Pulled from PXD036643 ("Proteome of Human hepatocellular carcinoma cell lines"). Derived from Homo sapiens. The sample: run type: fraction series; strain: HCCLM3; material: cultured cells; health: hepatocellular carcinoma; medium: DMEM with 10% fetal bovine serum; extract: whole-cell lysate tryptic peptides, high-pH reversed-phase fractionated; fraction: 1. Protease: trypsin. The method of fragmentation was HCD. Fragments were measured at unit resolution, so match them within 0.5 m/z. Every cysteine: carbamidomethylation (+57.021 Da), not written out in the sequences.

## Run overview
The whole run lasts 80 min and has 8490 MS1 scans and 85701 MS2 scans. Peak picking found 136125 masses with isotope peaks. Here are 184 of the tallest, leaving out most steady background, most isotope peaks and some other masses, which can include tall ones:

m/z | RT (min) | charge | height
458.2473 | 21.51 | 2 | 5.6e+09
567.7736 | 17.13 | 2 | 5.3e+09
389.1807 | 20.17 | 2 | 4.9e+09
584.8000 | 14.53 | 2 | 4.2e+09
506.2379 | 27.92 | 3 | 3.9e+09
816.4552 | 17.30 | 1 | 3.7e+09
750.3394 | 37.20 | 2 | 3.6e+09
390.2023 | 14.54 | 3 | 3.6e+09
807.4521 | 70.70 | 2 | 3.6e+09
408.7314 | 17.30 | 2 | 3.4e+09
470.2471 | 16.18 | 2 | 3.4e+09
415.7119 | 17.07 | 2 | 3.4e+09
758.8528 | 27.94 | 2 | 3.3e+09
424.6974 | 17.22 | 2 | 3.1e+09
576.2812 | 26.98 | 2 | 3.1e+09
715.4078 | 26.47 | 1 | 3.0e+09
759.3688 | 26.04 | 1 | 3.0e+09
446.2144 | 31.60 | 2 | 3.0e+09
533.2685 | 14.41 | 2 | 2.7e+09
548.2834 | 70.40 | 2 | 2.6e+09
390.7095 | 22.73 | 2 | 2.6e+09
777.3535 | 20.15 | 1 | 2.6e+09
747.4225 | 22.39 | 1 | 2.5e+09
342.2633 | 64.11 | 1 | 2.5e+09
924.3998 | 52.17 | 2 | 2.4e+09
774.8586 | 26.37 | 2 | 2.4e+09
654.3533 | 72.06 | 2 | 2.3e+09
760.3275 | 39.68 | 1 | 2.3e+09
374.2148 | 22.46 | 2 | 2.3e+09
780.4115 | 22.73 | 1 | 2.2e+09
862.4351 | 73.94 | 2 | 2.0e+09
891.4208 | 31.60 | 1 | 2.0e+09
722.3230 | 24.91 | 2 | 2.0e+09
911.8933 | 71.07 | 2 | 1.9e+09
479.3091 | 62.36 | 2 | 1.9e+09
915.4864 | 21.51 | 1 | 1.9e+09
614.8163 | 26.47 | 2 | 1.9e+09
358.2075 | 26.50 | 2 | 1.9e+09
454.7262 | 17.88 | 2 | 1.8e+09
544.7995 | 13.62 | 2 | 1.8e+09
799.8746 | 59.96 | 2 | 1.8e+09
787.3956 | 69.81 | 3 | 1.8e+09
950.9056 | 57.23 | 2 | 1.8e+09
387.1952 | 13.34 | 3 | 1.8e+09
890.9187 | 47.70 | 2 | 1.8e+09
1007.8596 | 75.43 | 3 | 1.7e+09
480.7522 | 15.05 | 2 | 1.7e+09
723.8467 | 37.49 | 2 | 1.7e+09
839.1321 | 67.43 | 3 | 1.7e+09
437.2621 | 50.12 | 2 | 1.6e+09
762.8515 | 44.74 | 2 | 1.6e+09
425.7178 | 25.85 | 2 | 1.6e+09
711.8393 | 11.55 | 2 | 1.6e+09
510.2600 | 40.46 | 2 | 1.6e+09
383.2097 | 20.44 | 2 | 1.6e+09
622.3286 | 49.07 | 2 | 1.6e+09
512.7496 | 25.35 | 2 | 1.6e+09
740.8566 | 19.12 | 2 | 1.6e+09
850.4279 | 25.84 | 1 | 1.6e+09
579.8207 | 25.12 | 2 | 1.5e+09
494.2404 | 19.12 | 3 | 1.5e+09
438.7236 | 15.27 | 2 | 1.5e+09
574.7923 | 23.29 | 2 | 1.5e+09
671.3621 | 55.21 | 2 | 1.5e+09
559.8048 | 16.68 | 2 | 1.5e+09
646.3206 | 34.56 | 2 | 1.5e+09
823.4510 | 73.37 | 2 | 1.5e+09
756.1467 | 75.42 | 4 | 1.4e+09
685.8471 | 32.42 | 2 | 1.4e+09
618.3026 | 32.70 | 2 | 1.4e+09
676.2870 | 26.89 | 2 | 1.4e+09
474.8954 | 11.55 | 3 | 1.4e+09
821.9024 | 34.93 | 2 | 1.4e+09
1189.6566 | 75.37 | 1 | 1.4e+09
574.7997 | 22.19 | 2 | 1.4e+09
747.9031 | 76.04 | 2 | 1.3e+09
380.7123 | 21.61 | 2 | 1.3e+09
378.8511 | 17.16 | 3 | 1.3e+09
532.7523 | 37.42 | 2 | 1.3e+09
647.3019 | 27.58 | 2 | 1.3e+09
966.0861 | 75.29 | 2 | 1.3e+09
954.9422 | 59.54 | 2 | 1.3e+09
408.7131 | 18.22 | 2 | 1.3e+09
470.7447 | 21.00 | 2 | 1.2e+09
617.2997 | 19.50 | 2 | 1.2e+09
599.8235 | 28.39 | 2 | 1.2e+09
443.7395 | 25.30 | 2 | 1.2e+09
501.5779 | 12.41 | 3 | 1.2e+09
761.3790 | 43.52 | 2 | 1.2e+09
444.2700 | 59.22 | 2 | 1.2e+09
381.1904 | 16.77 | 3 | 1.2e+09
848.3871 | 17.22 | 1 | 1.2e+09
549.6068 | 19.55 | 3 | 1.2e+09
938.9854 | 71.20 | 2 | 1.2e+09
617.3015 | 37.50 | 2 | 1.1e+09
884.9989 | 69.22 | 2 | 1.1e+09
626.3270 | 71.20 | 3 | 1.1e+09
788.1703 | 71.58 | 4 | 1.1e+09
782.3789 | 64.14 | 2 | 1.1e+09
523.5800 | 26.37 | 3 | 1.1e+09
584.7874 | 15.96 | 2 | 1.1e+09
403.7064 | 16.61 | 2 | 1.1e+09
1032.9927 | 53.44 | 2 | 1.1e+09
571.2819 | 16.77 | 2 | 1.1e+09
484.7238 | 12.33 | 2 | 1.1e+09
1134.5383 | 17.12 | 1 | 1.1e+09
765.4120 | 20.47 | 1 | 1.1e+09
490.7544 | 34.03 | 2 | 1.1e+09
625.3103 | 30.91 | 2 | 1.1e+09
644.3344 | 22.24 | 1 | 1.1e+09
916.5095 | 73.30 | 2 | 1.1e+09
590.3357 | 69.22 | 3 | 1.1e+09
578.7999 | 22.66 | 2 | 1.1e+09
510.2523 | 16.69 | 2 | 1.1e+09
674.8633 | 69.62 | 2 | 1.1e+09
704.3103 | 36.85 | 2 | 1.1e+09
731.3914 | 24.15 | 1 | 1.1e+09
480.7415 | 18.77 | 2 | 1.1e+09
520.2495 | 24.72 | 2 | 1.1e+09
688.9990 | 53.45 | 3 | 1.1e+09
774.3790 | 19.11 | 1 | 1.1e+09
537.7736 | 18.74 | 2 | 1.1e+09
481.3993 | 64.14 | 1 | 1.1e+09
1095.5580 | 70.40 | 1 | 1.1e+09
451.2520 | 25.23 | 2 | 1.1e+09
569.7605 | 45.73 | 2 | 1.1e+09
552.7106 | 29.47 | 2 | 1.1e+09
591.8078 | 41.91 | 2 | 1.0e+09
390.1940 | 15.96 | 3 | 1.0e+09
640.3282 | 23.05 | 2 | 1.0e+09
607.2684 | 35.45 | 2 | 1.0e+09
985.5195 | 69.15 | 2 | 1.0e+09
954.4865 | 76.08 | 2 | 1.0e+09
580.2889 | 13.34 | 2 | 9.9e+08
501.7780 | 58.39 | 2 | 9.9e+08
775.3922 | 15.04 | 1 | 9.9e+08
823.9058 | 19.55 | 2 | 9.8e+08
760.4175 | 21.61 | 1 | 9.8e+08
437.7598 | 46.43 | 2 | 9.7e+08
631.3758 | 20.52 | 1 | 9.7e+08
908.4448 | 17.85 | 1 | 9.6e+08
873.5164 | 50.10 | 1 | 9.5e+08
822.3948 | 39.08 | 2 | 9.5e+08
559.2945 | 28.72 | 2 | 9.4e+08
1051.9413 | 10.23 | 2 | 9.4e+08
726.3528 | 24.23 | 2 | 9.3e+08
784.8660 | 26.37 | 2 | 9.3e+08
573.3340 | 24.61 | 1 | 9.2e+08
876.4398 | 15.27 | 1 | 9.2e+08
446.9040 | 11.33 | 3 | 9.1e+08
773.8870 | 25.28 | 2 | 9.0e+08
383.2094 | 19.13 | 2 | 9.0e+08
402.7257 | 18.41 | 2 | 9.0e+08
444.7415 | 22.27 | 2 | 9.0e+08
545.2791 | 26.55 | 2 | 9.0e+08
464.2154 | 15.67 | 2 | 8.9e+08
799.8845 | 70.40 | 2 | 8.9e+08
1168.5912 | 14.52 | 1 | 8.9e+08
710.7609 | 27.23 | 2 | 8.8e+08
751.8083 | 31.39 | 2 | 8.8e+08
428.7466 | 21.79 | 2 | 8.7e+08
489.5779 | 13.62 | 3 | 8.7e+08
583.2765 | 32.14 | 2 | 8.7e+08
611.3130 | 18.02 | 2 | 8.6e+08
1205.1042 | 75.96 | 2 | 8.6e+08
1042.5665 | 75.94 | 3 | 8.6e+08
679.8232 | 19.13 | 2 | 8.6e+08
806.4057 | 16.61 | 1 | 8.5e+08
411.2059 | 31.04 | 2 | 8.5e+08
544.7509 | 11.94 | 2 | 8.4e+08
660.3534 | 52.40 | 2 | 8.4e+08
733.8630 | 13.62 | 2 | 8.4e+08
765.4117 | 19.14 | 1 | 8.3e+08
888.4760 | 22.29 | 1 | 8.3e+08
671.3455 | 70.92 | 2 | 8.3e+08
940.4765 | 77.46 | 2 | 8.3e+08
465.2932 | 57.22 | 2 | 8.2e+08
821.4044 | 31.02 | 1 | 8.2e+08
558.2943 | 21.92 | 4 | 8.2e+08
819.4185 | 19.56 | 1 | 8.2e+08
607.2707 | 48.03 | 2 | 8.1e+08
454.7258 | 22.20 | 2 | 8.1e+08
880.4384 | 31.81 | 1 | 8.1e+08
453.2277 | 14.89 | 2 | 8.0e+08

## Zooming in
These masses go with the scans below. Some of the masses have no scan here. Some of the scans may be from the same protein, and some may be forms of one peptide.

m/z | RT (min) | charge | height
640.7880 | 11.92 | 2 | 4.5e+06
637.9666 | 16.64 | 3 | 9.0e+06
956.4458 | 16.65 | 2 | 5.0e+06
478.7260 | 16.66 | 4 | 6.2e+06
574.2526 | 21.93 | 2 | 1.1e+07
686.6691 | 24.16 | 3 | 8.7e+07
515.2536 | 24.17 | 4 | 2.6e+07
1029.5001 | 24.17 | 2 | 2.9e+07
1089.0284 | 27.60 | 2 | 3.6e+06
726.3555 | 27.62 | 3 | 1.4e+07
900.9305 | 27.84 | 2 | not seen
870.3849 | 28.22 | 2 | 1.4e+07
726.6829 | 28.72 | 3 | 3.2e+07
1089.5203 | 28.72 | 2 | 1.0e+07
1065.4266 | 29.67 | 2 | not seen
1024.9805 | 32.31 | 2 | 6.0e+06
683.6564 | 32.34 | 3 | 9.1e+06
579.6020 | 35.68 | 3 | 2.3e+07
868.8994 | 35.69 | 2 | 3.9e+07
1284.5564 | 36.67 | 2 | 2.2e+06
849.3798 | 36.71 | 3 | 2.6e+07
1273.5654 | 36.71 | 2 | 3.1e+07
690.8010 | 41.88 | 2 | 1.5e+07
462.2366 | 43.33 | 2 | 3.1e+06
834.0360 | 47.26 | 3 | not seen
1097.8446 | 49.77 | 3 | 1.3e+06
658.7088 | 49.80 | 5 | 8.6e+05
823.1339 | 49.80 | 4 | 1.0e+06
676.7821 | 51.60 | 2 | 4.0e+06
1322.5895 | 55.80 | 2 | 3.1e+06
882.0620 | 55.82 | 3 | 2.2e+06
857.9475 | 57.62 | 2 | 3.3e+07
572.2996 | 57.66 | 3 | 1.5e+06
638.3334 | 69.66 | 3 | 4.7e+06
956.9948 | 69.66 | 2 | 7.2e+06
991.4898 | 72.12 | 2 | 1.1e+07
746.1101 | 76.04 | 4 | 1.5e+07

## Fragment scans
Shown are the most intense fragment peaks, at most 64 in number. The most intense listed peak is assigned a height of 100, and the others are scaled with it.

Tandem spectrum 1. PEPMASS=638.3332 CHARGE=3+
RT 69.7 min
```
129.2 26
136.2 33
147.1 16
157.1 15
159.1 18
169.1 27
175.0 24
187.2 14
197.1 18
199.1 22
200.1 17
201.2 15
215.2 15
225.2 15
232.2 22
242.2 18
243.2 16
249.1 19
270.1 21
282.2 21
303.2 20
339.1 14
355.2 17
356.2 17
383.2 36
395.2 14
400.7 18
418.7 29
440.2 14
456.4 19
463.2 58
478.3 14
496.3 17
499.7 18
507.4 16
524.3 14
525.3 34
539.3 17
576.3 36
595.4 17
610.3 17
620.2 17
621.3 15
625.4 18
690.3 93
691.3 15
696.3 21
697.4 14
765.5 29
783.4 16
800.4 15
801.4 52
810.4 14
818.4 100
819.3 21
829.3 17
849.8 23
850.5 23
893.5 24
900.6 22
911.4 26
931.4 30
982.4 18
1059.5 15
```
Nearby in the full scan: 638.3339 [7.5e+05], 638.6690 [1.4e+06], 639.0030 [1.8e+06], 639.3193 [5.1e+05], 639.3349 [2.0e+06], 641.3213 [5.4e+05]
Explained peaks:
* 175.0 = y1
* 232.2 = y2
* 303.2 = y3
* 463.2 = y4
* 576.3 = y5
* 690.3 = y6
* 818.4 = y7
* 931.4 = y8
* 1059.5 = y10
* 199.1 = b2
* 270.1 = b3
* 383.2 = b4
* 496.3 = b5
* 625.4 = b6
* 696.3 = b7
* 783.4 = b8
* 911.4 = b10
* 456.4 = b10++
* 982.4 = b11
* 157.1 = y1-H2O
* 801.4 = y7-NH3
* 478.3 = b5-H2O
* 418.7 = b9-H2O++
* 893.5 = b10-H2O
* 539.3 = b12-H2O++
* 242.2 = a3
* 355.2 = a4
* 691.3 = y6 iso1
* 819.3 = y7 iso1
Leading candidate: TPAILEASAGAIQNLCAGR (confident, 99%)

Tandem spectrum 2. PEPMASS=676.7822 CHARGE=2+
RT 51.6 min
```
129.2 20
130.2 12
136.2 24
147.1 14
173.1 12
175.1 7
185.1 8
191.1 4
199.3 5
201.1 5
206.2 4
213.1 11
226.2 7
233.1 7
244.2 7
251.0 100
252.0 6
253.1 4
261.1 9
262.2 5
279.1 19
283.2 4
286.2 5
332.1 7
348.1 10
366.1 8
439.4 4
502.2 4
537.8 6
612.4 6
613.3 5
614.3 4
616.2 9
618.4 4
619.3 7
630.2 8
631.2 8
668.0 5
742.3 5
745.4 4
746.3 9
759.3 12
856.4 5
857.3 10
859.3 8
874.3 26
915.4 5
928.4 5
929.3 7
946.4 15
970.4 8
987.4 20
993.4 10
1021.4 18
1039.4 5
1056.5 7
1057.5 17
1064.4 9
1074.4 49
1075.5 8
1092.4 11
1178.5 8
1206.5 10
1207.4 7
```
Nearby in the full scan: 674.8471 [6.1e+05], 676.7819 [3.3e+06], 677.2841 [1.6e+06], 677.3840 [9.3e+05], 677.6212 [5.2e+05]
Explained peaks:
* 147.1 = y1
* 332.1 = y3
* 874.3 = y7
* 987.4 = y8
* 1074.4 = y9
* 537.8 = y9++
* 619.3 = y10++
* 279.1 = b2
* 366.1 = b3
* 616.2 = b5
* 745.4 = b6
* 1021.4 = b8
* 1092.4 = b9
* 1206.5 = b10
* 129.2 = y1-H2O
* 244.2 = y2-NH3
* 856.4 = y7-H2O
* 857.3 = y7-NH3
* 970.4 = y8-NH3
* 1056.5 = y9-H2O
* 1057.5 = y9-NH3
* 348.1 = b3-H2O
* 251.0 = a2
* 993.4 = a8
* 1064.4 = a9
* 1178.5 = a10
* 261.1 = y2 or b2-H2O
* 136.2 = Y immonium
* 1075.5 = y9 iso1
* 1207.4 = b10 iso1
Leading candidate: DYSLDEFEANK with a sodium ion in place of a proton (+21.982 Da); the site is not settled (fairly confident, 90%)

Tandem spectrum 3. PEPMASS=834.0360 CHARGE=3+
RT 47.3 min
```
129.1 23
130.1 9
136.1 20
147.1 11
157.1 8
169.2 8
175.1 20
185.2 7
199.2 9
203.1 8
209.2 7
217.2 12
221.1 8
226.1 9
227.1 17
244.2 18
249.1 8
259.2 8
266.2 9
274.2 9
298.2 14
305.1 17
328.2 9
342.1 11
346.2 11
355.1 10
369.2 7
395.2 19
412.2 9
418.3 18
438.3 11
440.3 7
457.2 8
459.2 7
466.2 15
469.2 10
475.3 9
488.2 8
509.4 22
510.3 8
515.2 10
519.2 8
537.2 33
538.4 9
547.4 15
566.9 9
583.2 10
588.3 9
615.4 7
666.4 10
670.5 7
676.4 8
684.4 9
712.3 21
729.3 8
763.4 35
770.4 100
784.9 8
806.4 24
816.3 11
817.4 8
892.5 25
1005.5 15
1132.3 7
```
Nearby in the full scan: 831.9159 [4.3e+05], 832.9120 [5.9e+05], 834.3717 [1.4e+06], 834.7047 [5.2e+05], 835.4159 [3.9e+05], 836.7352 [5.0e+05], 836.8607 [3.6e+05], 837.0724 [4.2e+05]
Explained peaks:
* 147.1 = y1
* 305.1 = y3
* 418.3 = y4
* 547.4 = y5
* 274.2 = y5++
* 676.4 = y6
* 763.4 = y7
* 892.5 = y8
* 1005.5 = y9
* 203.1 = b2
* 469.2 = b4
* 583.2 = b5
* 712.3 = b6
* 566.9 = b9++
* 537.2 = b13+++
* 129.1 = y1-H2O
* 185.2 = b2-H2O
* 615.4 = b10-H2O++
* 175.1 = a2
* 136.1 = Y immonium
Leading candidate: DSEHNEKYEDTFLESEEIGTK (confident, 99%)

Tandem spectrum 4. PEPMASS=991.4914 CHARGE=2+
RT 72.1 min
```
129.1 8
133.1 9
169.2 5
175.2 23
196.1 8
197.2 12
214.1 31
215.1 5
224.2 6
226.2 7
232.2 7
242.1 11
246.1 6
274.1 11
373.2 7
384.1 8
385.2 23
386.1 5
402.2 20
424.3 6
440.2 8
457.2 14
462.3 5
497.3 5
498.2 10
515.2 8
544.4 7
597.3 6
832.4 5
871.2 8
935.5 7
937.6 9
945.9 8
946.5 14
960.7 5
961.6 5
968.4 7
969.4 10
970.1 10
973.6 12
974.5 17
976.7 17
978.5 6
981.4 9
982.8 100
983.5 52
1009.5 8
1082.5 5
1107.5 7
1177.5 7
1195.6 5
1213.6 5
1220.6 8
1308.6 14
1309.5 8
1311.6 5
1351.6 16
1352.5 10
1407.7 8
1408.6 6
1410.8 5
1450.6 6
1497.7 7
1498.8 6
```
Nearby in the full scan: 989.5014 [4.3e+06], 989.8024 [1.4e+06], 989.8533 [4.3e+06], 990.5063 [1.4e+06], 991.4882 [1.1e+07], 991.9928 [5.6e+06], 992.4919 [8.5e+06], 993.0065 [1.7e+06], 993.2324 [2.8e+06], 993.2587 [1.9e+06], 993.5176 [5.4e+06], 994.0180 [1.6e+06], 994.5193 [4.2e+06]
Explained peaks: no assignments
Leading candidate: none found

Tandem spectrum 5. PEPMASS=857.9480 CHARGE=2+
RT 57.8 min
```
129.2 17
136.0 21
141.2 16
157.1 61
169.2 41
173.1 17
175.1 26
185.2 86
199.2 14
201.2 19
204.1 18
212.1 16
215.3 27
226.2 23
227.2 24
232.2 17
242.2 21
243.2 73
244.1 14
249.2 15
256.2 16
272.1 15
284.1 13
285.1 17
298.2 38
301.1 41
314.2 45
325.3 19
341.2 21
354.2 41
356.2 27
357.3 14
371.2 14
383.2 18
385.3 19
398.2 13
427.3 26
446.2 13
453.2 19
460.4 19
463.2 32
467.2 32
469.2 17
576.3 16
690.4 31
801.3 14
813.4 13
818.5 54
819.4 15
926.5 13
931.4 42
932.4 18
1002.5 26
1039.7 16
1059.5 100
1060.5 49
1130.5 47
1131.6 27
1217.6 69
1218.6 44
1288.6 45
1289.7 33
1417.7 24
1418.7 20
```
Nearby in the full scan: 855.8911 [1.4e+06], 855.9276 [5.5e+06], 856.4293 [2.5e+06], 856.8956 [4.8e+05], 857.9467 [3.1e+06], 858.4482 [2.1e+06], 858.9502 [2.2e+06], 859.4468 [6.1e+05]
Compared with scan 1, the neutral mass is about 198.10 Da lighter. Recurring here: that scan's y1, y2, y4, y5, y6, y7, y8 and y10. Moved by the same mass: that scan's b4 to 185.2 (b2 here), b5 to 298.2 (b3 here), b6 to 427.3 (b4 here).
Explained peaks:
* 175.1 = y1
* 232.2 = y2
* 463.2 = y4
* 576.3 = y5
* 690.4 = y6
* 818.5 = y7
* 931.4 = y8
* 1002.5 = y9
* 1059.5 = y10
* 1130.5 = y11
* 1217.6 = y12
* 1288.6 = y13
* 1417.7 = y14
* 185.2 = b2
* 298.2 = b3
* 427.3 = b4
* 285.1 = y3-H2O
* 446.2 = y4-NH3
* 801.3 = y7-NH3
* 157.1 = a2 or y1-H2O
* 819.4 = y7 iso1
* 932.4 = y8 iso1
* 1060.5 = y10 iso1
* 1131.6 = y11 iso1
* 1218.6 = y12 iso1
* 1289.7 = y13 iso1
* 1418.7 = y14 iso1
Leading candidate: AILEASAGAIQNLCAGR (confident, 99%)

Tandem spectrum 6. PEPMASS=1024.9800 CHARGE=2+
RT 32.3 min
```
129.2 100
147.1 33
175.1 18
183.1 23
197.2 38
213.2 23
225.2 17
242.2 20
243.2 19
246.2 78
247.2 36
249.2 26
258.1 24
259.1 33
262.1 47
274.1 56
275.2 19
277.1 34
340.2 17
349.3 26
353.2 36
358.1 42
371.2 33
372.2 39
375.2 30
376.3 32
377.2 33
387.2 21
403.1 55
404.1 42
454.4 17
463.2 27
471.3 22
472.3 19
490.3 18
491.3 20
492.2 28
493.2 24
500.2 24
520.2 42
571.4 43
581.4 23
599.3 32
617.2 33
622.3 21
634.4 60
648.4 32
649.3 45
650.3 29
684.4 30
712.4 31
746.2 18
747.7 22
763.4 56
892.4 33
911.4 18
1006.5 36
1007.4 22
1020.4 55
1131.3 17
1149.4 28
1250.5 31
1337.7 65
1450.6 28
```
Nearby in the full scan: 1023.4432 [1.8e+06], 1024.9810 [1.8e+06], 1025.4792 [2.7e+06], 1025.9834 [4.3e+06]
Explained peaks:
* 147.1 = y1
* 262.1 = y2
* 349.3 = y3
* 463.2 = y4
* 520.2 = y5
* 634.4 = y6
* 763.4 = y7
* 892.4 = y8
* 1020.4 = y10
* 1149.4 = y11
* 1250.5 = y12
* 1337.7 = y13
* 1450.6 = y14
* 242.2 = b2
* 371.2 = b3
* 500.2 = b4
* 599.3 = b5
* 712.4 = b6
* 129.2 = y1-H2O
* 225.2 = b2-NH3
* 353.2 = b3-H2O
* 581.4 = b5-H2O
* 571.4 = a5
* 684.4 = a6
Leading candidate: KLEEVLSTEGAEENGNSDK (confident, 99%)

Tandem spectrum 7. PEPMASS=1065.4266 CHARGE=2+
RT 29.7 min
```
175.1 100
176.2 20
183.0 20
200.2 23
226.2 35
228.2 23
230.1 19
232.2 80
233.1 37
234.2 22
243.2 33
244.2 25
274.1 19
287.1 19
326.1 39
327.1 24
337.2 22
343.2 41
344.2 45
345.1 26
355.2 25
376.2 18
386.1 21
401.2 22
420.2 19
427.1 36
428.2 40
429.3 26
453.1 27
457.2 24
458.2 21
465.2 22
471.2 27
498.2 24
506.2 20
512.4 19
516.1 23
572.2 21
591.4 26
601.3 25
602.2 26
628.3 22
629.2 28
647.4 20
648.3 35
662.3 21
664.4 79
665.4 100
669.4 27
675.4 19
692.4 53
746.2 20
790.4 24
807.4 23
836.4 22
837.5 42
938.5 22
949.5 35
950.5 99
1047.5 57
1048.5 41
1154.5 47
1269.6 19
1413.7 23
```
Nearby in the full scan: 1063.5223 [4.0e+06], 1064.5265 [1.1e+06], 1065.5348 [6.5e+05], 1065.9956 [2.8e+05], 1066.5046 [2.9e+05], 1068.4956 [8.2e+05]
Explained peaks:
* 175.1 = y1
* 591.4 = y5
* 692.4 = y6
* 807.4 = y7
* 938.5 = y8
* 1154.5 = y10
* 1269.6 = y11
* 1413.7 = y13
* 200.2 = b2
* 287.1 = b3
* 401.2 = b4
* 602.2 = b7
* 675.4 = y6-NH3
* 790.4 = y7-NH3
* 183.0 = b2-NH3
* 746.2 = a9
Leading candidate: AQSNGSGN[Deamidated]GSDSEMDTSSLER (fairly confident, 85%)

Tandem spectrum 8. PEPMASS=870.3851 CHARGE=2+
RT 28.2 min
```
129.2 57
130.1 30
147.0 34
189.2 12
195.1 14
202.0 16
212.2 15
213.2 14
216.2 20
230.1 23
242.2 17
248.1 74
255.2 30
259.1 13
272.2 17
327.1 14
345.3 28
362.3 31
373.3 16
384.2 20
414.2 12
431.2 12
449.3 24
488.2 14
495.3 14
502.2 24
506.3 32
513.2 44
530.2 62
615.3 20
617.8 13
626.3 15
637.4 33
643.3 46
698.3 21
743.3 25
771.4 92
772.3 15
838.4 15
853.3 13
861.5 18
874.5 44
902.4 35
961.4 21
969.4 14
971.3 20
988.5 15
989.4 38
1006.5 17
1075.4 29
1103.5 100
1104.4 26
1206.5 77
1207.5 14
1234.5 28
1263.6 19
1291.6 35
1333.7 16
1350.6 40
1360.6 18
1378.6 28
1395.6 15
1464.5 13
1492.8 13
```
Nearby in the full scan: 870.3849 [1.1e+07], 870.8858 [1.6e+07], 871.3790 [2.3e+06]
Explained peaks:
* 147.0 = y1
* 248.1 = y2
* 362.3 = y3
* 449.3 = y4
* 506.3 = y5
* 637.4 = y6
* 838.4 = y8
* 969.4 = y9
* 272.2 = b2
* 530.2 = b4
* 643.3 = b5
* 771.4 = b6
* 902.4 = b7
* 989.4 = b8
* 495.3 = b8++
* 1103.5 = b9
* 1234.5 = b10
* 617.8 = b10++
* 1291.6 = b11
* 1378.6 = b12
* 1492.8 = b13
* 129.2 = y1-H2O
* 230.1 = y2-H2O
* 345.3 = y3-NH3
* 431.2 = y4-H2O
* 488.2 = y5-H2O
* 255.2 = b2-NH3
* 384.2 = b3-NH3
* 513.2 = b4-NH3
* 626.3 = b5-NH3
* 971.3 = b8-H2O
* 1360.6 = b12-H2O
* 373.3 = a3
* 502.2 = a4
* 615.3 = a5
* 743.3 = a6
* 961.4 = a8
* 1263.6 = a11
* 861.5 = precursor-H2O++
* 772.3 = b6 iso1
* 1104.4 = b9 iso1
Leading candidate: DREEIQMSNMGSNTK (confident, 99%)

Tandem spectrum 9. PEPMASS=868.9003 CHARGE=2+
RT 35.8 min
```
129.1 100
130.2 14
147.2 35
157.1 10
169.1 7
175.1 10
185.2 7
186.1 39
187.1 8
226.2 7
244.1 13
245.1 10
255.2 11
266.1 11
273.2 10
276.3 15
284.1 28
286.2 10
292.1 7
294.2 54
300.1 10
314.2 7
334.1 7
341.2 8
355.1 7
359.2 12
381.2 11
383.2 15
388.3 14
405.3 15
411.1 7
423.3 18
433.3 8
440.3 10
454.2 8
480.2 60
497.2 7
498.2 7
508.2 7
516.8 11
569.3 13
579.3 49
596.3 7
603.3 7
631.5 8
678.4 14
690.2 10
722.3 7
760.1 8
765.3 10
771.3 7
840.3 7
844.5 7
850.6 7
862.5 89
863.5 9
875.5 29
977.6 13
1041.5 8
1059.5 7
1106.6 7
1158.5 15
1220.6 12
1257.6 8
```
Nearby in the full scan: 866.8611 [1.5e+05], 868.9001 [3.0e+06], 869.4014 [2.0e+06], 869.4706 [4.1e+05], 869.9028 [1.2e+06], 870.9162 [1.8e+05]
Explained peaks:
* 147.2 = y1
* 294.2 = y2
* 423.3 = y3
* 480.2 = y4
* 579.3 = y5
* 678.4 = y6
* 765.3 = y7
* 862.5 = y8
* 977.6 = y9
* 1106.6 = y10
* 1220.6 = y11
* 840.3 = y15++
* 186.1 = b2
* 273.2 = b3
* 388.3 = b4
* 875.5 = b8
* 1059.5 = b10
* 1158.5 = b11
* 1257.6 = b12
* 722.3 = b14++
* 129.1 = y1-H2O
* 276.3 = y2-H2O
* 405.3 = y3-H2O
* 844.5 = y8-H2O
* 169.1 = b2-NH3
* 255.2 = b3-H2O
* 1041.5 = b10-H2O
* 603.3 = a6
* 863.5 = y8 iso1
Leading candidate: GKSDENEDPSVVGEFK (confident, 99%)

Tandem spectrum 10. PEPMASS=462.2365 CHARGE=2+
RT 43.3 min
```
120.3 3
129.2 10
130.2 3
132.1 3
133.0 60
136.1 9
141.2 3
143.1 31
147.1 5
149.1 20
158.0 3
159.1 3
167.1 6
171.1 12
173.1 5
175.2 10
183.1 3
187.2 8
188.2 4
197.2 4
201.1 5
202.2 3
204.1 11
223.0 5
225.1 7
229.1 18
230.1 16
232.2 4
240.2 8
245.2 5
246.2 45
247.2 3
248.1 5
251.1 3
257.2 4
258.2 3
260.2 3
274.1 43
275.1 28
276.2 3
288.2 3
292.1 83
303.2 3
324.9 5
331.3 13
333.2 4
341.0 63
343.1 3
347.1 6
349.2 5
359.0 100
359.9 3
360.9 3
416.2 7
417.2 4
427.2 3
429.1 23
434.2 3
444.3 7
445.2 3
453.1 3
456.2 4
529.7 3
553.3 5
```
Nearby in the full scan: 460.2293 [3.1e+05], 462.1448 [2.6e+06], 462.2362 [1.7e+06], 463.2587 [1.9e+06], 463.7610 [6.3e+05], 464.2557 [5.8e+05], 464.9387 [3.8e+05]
Explained peaks: no assignments
Leading candidate: not identified

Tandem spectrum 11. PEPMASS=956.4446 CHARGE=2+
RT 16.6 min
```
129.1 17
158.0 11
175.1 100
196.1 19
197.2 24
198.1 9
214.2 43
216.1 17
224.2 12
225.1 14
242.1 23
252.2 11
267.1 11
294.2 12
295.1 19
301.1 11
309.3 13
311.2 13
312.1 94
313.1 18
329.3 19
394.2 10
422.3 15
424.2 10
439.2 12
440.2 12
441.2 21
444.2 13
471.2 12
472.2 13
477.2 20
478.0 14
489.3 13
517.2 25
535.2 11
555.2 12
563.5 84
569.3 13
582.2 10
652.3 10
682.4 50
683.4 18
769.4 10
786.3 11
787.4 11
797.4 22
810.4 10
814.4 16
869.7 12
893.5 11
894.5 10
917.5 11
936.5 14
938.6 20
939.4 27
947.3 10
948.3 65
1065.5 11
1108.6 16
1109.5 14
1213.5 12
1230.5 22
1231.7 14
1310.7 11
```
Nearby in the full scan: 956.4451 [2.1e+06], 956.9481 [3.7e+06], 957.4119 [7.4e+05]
Explained peaks:
* 175.1 = y1
* 312.1 = y2
* 441.2 = y3
* 569.3 = y4
* 682.4 = y5
* 797.4 = y6
* 563.5 = y9++
* 242.1 = b2
* 329.3 = b3
* 1230.5 = b11
* 158.0 = y1-NH3
* 294.2 = y2-H2O
* 295.1 = y2-NH3
* 424.2 = y3-NH3
* 224.2 = b2-H2O
* 225.1 = b2-NH3
* 311.2 = b3-H2O
* 439.2 = b4-H2O
* 440.2 = b4-NH3
* 769.4 = b7-H2O
* 1213.5 = b11-NH3
* 214.2 = a2
* 301.1 = a3
* 948.3 = precursor-NH3++
* 683.4 = y5 iso1
Leading candidate: QLSQQSDGDRDLQEHR (confident, 99%)

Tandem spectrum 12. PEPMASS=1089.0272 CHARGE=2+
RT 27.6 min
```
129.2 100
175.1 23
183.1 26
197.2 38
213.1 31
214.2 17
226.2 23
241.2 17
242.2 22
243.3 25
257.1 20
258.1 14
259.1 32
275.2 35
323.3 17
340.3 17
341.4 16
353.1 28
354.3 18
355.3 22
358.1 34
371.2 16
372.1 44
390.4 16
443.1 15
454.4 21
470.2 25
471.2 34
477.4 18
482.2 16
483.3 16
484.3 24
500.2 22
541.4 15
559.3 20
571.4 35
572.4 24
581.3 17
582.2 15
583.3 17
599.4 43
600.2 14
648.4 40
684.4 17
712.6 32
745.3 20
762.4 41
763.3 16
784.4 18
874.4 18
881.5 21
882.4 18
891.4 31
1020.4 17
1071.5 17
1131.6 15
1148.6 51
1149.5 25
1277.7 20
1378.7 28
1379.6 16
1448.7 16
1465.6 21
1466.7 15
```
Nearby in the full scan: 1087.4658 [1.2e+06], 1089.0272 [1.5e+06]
Against scan 6, the neutral mass is about 128.09 Da heavier. Recurring here: scan 6's b2, b3, b4, b5 and b6. Moved by the same mass: scan 6's y1 to 275.2 (y2 here), y3 to 477.4 (y4 here), y5 to 648.4 (y6 here), y6 to 762.4 (y7 here), y7 to 891.4 (y8 here).
Explained peaks:
* 275.2 = y2
* 477.4 = y4
* 648.4 = y6
* 762.4 = y7
* 891.4 = y8
* 1020.4 = y9
* 1148.6 = y11
* 1277.7 = y12
* 1378.7 = y13
* 1465.6 = y14
* 242.2 = b2
* 371.2 = b3
* 500.2 = b4
* 599.4 = b5
* 712.6 = b6
* 129.2 = y1-H2O
* 745.3 = y7-NH3
* 874.4 = y8-NH3
* 1448.7 = y14-NH3
* 482.2 = b4-H2O
* 581.3 = b5-H2O
* 571.4 = a5
* 684.4 = a6
* 600.2 = b5 iso1
* 763.3 = y7 iso1
* 1149.5 = y11 iso1
* 1379.6 = y13 iso1
* 1466.7 = y14 iso1
Leading candidate: KLEEVLSTEGAEENGNSDKK (confident, 99%)

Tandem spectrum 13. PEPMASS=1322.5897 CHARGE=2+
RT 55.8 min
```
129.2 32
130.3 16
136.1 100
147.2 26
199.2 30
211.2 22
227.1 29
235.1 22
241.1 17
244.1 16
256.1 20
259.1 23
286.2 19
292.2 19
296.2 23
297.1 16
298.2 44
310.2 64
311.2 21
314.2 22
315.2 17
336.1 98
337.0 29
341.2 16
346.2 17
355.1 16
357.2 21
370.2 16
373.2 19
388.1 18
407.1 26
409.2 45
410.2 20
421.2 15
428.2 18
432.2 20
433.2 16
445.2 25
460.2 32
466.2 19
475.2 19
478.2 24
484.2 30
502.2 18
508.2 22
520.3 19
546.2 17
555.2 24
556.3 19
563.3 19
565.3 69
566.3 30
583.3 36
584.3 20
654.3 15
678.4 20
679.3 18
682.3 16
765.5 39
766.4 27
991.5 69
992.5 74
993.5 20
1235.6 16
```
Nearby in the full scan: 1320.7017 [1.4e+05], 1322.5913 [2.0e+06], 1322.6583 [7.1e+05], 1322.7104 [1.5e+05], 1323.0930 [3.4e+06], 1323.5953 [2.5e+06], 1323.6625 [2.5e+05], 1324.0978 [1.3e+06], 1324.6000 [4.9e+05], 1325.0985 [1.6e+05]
Explained peaks:
* 147.2 = y1
* 310.2 = y2
* 409.2 = y3
* 508.2 = y4
* 565.3 = y5
* 765.5 = y7
* 991.5 = y9
* 478.2 = b5
* 292.2 = y2-H2O
* 460.2 = b5-H2O
* 563.3 = a6
* 678.4 = y6 or b7
* 136.1 = Y immonium
* 566.3 = y5 iso1
Leading candidate: AAYGDLSSEEEEENEPESLGVVYK (fairly confident, 90%)

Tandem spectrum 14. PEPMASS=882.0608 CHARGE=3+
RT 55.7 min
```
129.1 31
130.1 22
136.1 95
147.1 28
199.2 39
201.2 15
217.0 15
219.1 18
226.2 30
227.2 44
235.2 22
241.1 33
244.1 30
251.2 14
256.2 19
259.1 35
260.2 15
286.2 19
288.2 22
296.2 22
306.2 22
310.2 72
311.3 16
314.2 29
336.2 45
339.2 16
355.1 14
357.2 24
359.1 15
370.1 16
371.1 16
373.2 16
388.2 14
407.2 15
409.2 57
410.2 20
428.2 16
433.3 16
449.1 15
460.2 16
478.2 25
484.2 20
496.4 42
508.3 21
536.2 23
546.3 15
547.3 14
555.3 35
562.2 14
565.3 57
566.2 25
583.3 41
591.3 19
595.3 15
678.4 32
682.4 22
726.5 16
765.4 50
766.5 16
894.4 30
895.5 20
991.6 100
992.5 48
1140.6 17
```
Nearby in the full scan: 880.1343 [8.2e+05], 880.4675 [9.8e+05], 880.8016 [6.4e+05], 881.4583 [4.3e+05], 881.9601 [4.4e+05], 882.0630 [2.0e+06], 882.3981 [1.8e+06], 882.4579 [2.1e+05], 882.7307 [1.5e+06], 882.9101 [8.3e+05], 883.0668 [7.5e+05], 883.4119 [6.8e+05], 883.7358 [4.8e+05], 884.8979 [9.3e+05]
The same neutral mass as scan 13, in a different charge state and at about the same time. The peaks in common include scan 13's b5, y1, y2, y3, y4, y5, y7 and y9.
Explained peaks:
* 147.1 = y1
* 310.2 = y2
* 409.2 = y3
* 508.3 = y4
* 565.3 = y5
* 678.4 = y6
* 765.4 = y7
* 991.6 = y9
* 496.4 = y9++
* 682.4 = y12++
* 306.2 = b3
* 478.2 = b5
* 591.3 = b6
* 129.1 = y1-H2O
* 288.2 = b3-H2O
* 460.2 = b5-H2O
* 894.4 = b9 or y8
* 136.1 = Y immonium
* 410.2 = y3 iso1
* 566.2 = y5 iso1
* 766.5 = y7 iso1
* 992.5 = y9 iso1
Leading candidate: AAYGDLSSEEEEENEPESLGVVYK (confident, 99%)

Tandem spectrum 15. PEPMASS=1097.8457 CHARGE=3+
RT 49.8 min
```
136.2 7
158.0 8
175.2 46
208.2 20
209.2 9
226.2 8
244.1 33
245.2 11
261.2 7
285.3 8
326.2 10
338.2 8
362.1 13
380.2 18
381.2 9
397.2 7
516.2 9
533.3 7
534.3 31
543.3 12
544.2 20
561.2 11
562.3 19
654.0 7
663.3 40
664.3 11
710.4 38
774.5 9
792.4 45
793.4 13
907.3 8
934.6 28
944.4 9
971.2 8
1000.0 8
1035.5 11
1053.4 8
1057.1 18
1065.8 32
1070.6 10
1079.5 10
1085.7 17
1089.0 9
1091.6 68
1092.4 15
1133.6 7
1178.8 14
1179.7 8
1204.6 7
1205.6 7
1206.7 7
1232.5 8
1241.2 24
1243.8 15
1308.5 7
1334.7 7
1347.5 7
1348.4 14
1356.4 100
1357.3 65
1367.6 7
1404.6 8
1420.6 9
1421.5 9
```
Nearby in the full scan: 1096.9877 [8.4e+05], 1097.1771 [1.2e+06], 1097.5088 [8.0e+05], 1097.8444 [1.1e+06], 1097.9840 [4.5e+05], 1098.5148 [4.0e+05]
Explained peaks:
* 175.2 = y1
* 663.3 = y5
* 792.4 = y6
* 907.3 = y7
* 1133.6 = y9
* 1204.6 = y10
* 1178.8 = y19++
* 1356.4 = y22++
* 226.2 = b2
* 1035.5 = b9
* 158.0 = y1-NH3
* 774.5 = y6-H2O
* 208.2 = b2-H2O
* 338.2 = b3-NH3
* 561.2 = b5-H2O
* 562.3 = b5-NH3
* 1404.6 = b12-H2O
* 934.6 = y15++ or b8
* 1091.6 = precursor-H2O+++
* 136.2 = Y immonium
* 664.3 = y5 iso1
* 793.4 = y6 iso1
* 1205.6 = y10 iso1
Leading candidate: QPESHPEETEEELREHQALLDEPYLDR selected as M+2 (fairly confident, 90%)

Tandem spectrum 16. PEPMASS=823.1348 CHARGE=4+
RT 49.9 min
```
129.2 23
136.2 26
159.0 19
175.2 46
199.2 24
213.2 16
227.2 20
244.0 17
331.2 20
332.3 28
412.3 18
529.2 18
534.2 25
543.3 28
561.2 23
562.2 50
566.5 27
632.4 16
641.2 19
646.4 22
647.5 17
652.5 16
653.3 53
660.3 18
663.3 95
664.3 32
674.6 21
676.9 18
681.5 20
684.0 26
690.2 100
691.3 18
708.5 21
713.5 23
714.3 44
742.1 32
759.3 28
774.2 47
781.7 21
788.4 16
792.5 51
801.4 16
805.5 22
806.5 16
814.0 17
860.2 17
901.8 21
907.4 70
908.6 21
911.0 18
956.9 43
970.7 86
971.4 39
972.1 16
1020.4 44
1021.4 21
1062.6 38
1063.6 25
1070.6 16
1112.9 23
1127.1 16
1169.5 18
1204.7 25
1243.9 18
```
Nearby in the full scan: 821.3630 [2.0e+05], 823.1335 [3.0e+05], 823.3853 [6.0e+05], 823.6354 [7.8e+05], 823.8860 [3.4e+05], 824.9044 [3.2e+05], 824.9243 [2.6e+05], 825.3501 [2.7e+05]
Explained peaks:
* 175.2 = y1
* 566.5 = y4
* 663.3 = y5
* 332.3 = y5++
* 792.5 = y6
* 907.4 = y7
* 1020.4 = y8
* 1204.7 = y10
* 805.5 = b7
* 911.0 = b15++
* 653.3 = b16+++
* 646.4 = y5-NH3
* 561.2 = b5-H2O
* 562.2 = b5-NH3
* 788.4 = b7-NH3
* 759.3 = b13-H2O++
* 970.7 = b16-H2O++
* 136.2 = Y immonium
* 664.3 = y5 iso1
* 908.6 = y7 iso1
* 1021.4 = y8 iso1
Leading candidate: QPESHPEETEEELREHQALLDEPYLDR (fairly confident, 90%)

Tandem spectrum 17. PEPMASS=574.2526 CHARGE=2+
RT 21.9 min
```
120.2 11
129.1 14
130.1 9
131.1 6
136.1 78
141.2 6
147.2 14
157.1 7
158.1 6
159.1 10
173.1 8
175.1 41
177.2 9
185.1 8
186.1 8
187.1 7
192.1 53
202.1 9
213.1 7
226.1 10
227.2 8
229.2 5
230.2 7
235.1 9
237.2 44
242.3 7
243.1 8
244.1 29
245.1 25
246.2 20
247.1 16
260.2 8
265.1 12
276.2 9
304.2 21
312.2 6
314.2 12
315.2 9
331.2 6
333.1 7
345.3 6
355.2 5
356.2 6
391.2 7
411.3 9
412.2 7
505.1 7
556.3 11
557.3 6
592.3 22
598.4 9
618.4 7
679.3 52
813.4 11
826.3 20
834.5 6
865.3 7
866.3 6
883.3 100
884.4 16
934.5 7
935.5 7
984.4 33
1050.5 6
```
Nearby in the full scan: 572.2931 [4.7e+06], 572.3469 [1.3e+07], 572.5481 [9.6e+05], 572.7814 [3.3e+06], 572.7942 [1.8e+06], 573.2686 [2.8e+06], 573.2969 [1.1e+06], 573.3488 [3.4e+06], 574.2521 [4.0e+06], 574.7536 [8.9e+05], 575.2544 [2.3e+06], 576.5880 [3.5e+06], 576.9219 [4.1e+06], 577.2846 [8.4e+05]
Explained peaks:
* 175.1 = y1
* 391.2 = y3
* 505.1 = y4
* 592.3 = y5
* 679.3 = y6
* 883.3 = y8
* 984.4 = y9
* 265.1 = b2
* 556.3 = b5
* 157.1 = y1-H2O
* 865.3 = y8-H2O
* 237.2 = a2
* 304.2 = y2 or b3-H2O
* 826.3 = y7 or b8-H2O
* 120.2 = F immonium
* 557.3 = b5 iso1
* 884.4 = y8 iso1
Leading candidate: YTGFSSNSER (confident, 99%)

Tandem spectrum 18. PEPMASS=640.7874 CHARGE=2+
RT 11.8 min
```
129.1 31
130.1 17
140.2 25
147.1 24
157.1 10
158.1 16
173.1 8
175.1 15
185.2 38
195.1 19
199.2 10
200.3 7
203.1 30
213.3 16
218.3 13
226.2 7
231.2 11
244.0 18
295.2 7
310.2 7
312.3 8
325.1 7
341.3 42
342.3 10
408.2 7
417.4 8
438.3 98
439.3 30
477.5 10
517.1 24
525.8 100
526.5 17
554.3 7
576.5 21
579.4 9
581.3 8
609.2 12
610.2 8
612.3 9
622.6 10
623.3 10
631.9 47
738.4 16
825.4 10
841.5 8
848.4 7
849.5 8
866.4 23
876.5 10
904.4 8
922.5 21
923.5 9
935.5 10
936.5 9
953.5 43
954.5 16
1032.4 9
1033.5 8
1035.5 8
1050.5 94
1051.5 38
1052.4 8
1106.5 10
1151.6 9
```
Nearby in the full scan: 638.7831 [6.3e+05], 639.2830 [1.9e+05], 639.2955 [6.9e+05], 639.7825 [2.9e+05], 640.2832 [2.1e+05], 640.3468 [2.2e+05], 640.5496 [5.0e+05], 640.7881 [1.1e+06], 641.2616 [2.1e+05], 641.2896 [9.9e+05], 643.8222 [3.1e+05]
Explained peaks: no assignments
Leading candidate: unidentified

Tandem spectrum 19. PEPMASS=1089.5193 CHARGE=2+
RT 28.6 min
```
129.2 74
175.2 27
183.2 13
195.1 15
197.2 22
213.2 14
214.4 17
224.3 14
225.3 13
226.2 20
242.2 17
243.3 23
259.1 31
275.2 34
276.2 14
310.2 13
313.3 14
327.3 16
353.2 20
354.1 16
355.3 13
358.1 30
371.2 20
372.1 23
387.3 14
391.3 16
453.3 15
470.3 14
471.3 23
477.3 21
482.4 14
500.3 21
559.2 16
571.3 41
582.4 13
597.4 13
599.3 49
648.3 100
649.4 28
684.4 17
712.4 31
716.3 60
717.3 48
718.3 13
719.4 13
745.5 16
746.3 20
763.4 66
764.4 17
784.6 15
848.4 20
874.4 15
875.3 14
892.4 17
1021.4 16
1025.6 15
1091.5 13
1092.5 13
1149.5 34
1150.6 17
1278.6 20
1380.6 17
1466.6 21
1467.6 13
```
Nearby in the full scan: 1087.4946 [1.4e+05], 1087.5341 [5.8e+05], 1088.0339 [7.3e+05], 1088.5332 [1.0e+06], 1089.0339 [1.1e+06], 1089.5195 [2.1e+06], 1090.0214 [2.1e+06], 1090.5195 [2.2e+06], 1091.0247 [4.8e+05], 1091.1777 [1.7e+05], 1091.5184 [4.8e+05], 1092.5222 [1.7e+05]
Relative to scan 12, the neutral mass is about 0.98 Da heavier. The peaks in common include scan 12's b2, b3, b4, b5, b6, y2, y4 and y6.
Explained peaks:
* 275.2 = y2
* 477.3 = y4
* 648.3 = y6
* 763.4 = y7
* 892.4 = y8
* 1021.4 = y9
* 1092.5 = y10
* 1149.5 = y11
* 1278.6 = y12
* 1466.6 = y14
* 1025.6 = y19++
* 242.2 = b2
* 371.2 = b3
* 500.3 = b4
* 599.3 = b5
* 712.4 = b6
* 129.2 = y1-H2O
* 372.1 = y3-H2O
* 746.3 = y7-NH3
* 874.4 = y8-H2O
* 353.2 = b3-H2O
* 482.4 = b4-H2O
* 582.4 = b5-NH3
* 571.3 = a5
* 684.4 = a6
* 649.4 = y6 iso1
* 764.4 = y7 iso1
* 1150.6 = y11 iso1
* 1467.6 = y14 iso1
Leading candidate: KLEEVLSTEGAEEN[Deamidated]GNSDKK (fairly confident, 85%); or KLEEVLSTEGAEENGN[Deamidated]SDKK (doubtful, 10%)
Same sequence; the site is what is uncertain.

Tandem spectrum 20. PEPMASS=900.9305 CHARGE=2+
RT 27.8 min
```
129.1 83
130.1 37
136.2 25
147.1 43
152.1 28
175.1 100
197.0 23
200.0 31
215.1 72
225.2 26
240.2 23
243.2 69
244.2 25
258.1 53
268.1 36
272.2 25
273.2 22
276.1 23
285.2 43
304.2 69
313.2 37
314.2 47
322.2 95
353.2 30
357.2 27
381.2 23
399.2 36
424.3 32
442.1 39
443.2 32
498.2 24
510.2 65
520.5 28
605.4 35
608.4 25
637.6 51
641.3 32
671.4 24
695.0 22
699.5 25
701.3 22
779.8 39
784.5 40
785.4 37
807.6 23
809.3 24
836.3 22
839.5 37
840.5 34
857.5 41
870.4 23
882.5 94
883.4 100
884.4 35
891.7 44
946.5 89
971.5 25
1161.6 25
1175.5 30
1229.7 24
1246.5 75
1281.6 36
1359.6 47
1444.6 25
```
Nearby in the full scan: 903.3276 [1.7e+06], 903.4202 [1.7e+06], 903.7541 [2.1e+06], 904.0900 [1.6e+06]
Explained peaks:
* 147.1 = y1
* 276.1 = y2
* 1175.5 = y10
* 1246.5 = y11
* 1359.6 = y12
* 779.8 = y14++
* 836.3 = y15++
* 243.2 = b2
* 314.2 = b3
* 442.1 = b4
* 839.5 = b8
* 1281.6 = b12
* 641.3 = b12++
* 129.1 = y1-H2O
* 671.4 = y12-H2O++
* 225.2 = b2-H2O
* 608.4 = b6-H2O
* 215.1 = a2
* 891.7 = precursor-H2O++
Leading candidate: ELAQIAGRPTEDEDEK (confident, 99%)

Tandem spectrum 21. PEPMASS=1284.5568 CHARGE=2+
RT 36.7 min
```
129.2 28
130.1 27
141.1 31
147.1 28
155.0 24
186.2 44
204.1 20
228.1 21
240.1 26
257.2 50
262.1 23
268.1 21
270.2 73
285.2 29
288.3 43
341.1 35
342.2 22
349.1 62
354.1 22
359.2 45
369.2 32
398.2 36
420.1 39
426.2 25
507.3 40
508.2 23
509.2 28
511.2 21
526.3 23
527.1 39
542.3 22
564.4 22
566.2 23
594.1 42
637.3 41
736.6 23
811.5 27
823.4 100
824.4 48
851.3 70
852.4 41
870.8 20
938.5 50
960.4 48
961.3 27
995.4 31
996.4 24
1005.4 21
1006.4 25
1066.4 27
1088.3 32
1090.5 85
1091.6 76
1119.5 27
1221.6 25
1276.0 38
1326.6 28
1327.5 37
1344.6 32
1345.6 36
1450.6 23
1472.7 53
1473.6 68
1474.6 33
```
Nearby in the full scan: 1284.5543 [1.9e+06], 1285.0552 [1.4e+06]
Explained peaks:
* 147.1 = y1
* 262.1 = y2
* 349.1 = y3
* 420.1 = y4
* 507.3 = y5
* 594.1 = y6
* 938.5 = y9
* 995.4 = y10
* 1066.4 = y11
* 1450.6 = y15
* 288.3 = b3
* 359.2 = b4
* 851.3 = b9
* 1005.4 = b11
* 129.2 = y1-H2O
* 141.1 = b2-H2O
* 270.2 = b3-H2O
* 341.1 = b4-H2O
* 398.2 = b5-H2O
* 526.3 = b6-H2O
* 527.1 = b6-NH3
* 1090.5 = a12
* 823.4 = a9 or y8-H2O
* 852.4 = b9 iso1
* 996.4 = y10 iso1
Leading candidate: GTEAGQVGEPGIPTGEAGPSCSSASDK with a sodium ion in place of a proton (+21.982 Da) (unlocalised) (fairly confident, 90%)

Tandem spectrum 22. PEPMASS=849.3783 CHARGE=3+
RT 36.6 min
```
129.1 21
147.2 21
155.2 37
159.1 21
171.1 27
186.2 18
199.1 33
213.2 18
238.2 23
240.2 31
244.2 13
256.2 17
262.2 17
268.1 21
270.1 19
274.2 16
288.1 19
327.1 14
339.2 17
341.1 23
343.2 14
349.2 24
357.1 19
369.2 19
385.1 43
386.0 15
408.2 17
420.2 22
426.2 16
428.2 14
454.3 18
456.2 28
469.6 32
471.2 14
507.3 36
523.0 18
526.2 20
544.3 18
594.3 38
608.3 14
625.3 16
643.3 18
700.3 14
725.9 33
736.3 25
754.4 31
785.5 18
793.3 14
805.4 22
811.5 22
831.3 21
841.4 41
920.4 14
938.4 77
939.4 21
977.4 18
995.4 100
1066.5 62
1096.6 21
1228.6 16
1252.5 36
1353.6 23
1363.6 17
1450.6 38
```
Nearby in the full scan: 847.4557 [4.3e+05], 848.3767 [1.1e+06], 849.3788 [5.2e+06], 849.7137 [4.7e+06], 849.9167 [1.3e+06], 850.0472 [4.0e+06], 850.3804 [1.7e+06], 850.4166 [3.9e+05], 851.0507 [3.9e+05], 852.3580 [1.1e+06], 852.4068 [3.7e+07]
Compared with scan 21, this peptide measures about 21.99 Da lighter. Shared peaks include scan 21's y3, y4, y5, y6, y9, y10, y11 and y15.
Explained peaks:
* 147.2 = y1
* 262.2 = y2
* 349.2 = y3
* 420.2 = y4
* 507.3 = y5
* 594.3 = y6
* 754.4 = y7
* 841.4 = y8
* 938.4 = y9
* 469.6 = y9++
* 995.4 = y10
* 1066.5 = y11
* 1252.5 = y13
* 1353.6 = y14
* 1450.6 = y15
* 725.9 = y15++
* 159.1 = b2
* 288.1 = b3
* 544.3 = b6
* 643.3 = b7
* 700.3 = b8
* 1096.6 = b12
* 805.4 = b18++
* 129.1 = y1-H2O
* 244.2 = y2-H2O
* 736.3 = y7-H2O
* 920.4 = y9-H2O
* 270.1 = b3-H2O
* 341.1 = b4-H2O
* 526.2 = b6-H2O
* 625.3 = b7-H2O
* 977.4 = y10-H2O or b21++
* 939.4 = y9 iso1
Leading candidate: GTEAGQVGEPGIPTGEAGPSCSSASDK (confident, 99%)

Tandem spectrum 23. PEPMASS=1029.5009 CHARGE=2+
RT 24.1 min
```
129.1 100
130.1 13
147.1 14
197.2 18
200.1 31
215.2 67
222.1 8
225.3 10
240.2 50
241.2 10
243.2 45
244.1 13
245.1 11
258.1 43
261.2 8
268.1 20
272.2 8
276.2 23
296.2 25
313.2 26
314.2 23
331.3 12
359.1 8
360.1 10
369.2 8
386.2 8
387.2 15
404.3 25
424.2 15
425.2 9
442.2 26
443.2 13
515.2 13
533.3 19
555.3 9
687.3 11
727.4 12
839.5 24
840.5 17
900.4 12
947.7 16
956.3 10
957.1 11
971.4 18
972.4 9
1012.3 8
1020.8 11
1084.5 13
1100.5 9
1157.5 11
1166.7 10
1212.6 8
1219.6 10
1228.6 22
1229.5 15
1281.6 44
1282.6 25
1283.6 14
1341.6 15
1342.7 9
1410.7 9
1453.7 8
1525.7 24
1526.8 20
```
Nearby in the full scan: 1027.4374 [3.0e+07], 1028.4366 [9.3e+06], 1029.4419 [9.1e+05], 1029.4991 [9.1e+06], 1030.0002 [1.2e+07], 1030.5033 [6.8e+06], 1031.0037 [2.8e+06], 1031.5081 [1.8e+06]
Compared with scan 20, the neutral mass is about 257.14 Da heavier. Recurring here: that scan's b2, b3, b4, b8, b12, y1 and y2.
Explained peaks:
* 147.1 = y1
* 276.2 = y2
* 404.3 = y3
* 533.3 = y4
* 1219.6 = y10
* 243.2 = b2
* 314.2 = b3
* 442.2 = b4
* 555.3 = b5
* 839.5 = b8
* 1166.7 = b11
* 1281.6 = b12
* 1410.7 = b13
* 1525.7 = b14
* 129.1 = y1-H2O
* 258.1 = y2-H2O
* 386.2 = y3-H2O
* 387.2 = y3-NH3
* 515.2 = y4-H2O
* 225.3 = b2-H2O
* 296.2 = b3-H2O
* 424.2 = b4-H2O
* 215.2 = a2
* 1020.8 = precursor-H2O++
* 840.5 = b8 iso1
* 1282.6 = b12 iso1
* 1526.8 = b14 iso1
Leading candidate: ELAQIAGRPTEDEDEKEK (confident, 99%)

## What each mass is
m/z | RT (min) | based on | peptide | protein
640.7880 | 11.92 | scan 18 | unlabelled | -
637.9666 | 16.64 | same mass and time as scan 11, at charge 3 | QLSQQSDGDRDLQEHR | EXOC8
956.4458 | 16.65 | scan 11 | QLSQQSDGDRDLQEHR | EXOC8
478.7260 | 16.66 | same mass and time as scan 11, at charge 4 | QLSQQSDGDRDLQEHR | EXOC8
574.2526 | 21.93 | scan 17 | YTGFSSNSER | PPM1G
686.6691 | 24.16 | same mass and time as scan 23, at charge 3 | ELAQIAGRPTEDEDEKEK | PPM1G
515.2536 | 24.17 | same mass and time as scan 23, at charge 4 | ELAQIAGRPTEDEDEKEK | PPM1G
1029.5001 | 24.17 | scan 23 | ELAQIAGRPTEDEDEKEK | PPM1G
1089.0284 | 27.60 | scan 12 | KLEEVLSTEGAEENGNSDKK | PPM1G
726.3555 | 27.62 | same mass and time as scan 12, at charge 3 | KLEEVLSTEGAEENGNSDKK | PPM1G
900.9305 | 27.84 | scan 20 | ELAQIAGRPTEDEDEK | PPM1G
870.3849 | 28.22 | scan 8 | DREEIQMSNMGSNTK | CTNND1
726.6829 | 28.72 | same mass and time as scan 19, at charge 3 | KLEEVLSTEGAEEN[Deamidated]GNSDKK (site uncertain) | PPM1G
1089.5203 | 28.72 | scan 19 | KLEEVLSTEGAEEN[Deamidated]GNSDKK (site uncertain) | PPM1G
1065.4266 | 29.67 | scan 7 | AQSNGSGN[Deamidated]GSDSEMDTSSLER | ARHGAP35
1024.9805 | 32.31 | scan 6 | KLEEVLSTEGAEENGNSDK | PPM1G
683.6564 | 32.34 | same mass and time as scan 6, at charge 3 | KLEEVLSTEGAEENGNSDK | PPM1G
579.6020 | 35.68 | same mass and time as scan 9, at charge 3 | GKSDENEDPSVVGEFK | MYOF
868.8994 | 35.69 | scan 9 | GKSDENEDPSVVGEFK | MYOF
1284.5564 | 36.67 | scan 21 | GTEAGQVGEPGIPTGEAGPSCSSASDK plus a sodium ion in place of a proton (+21.982 Da), site not determined | PPM1G
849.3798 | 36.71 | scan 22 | GTEAGQVGEPGIPTGEAGPSCSSASDK | PPM1G
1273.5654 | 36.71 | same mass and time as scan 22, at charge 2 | GTEAGQVGEPGIPTGEAGPSCSSASDK | PPM1G
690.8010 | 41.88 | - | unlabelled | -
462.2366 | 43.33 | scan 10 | unlabelled | -
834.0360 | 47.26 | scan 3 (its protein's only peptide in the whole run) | DSEHNEKYEDTFLESEEIGTK | MBD4 (rests on one peptide)
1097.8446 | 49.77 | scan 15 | QPESHPEETEEELREHQALLDEPYLDR selected as M+2 | HDAC4
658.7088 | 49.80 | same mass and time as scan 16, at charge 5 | QPESHPEETEEELREHQALLDEPYLDR | HDAC4
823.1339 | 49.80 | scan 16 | QPESHPEETEEELREHQALLDEPYLDR | HDAC4
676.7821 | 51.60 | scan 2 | DYSLDEFEANK with a sodium ion in place of a proton (+21.982 Da); the site is not settled | MYOF
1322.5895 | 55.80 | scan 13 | AAYGDLSSEEEEENEPESLGVVYK | RNF113A
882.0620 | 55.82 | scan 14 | AAYGDLSSEEEEENEPESLGVVYK | RNF113A
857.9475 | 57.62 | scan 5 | AILEASAGAIQNLCAGR | CTNND1
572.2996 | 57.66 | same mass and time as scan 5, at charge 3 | AILEASAGAIQNLCAGR | CTNND1
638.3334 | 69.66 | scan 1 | TPAILEASAGAIQNLCAGR | CTNND1
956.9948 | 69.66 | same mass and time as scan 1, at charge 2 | TPAILEASAGAIQNLCAGR | CTNND1
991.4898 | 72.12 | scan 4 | unlabelled | -
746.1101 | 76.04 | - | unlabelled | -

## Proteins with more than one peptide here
- Scans 1, 5 and 8: 3 peptides of Catenin delta-1 (CTNND1, O60716). These scans cover residues 677-695 and 884-898 of its 968 residues.
- Scans 2 and 9: 2 peptides of Myoferlin (MYOF, Q9NZM1). These scans cover residues 1506-1521 and 1704-1714 of its 2061 residues.
- Scans 6, 12, 17, 19, 20, 21, 22 and 23: 6 peptides of Protein phosphatase 1G (PPM1G, O15355). These scans cover residues 113-130, 211-247 and 521-540 of its 546 residues.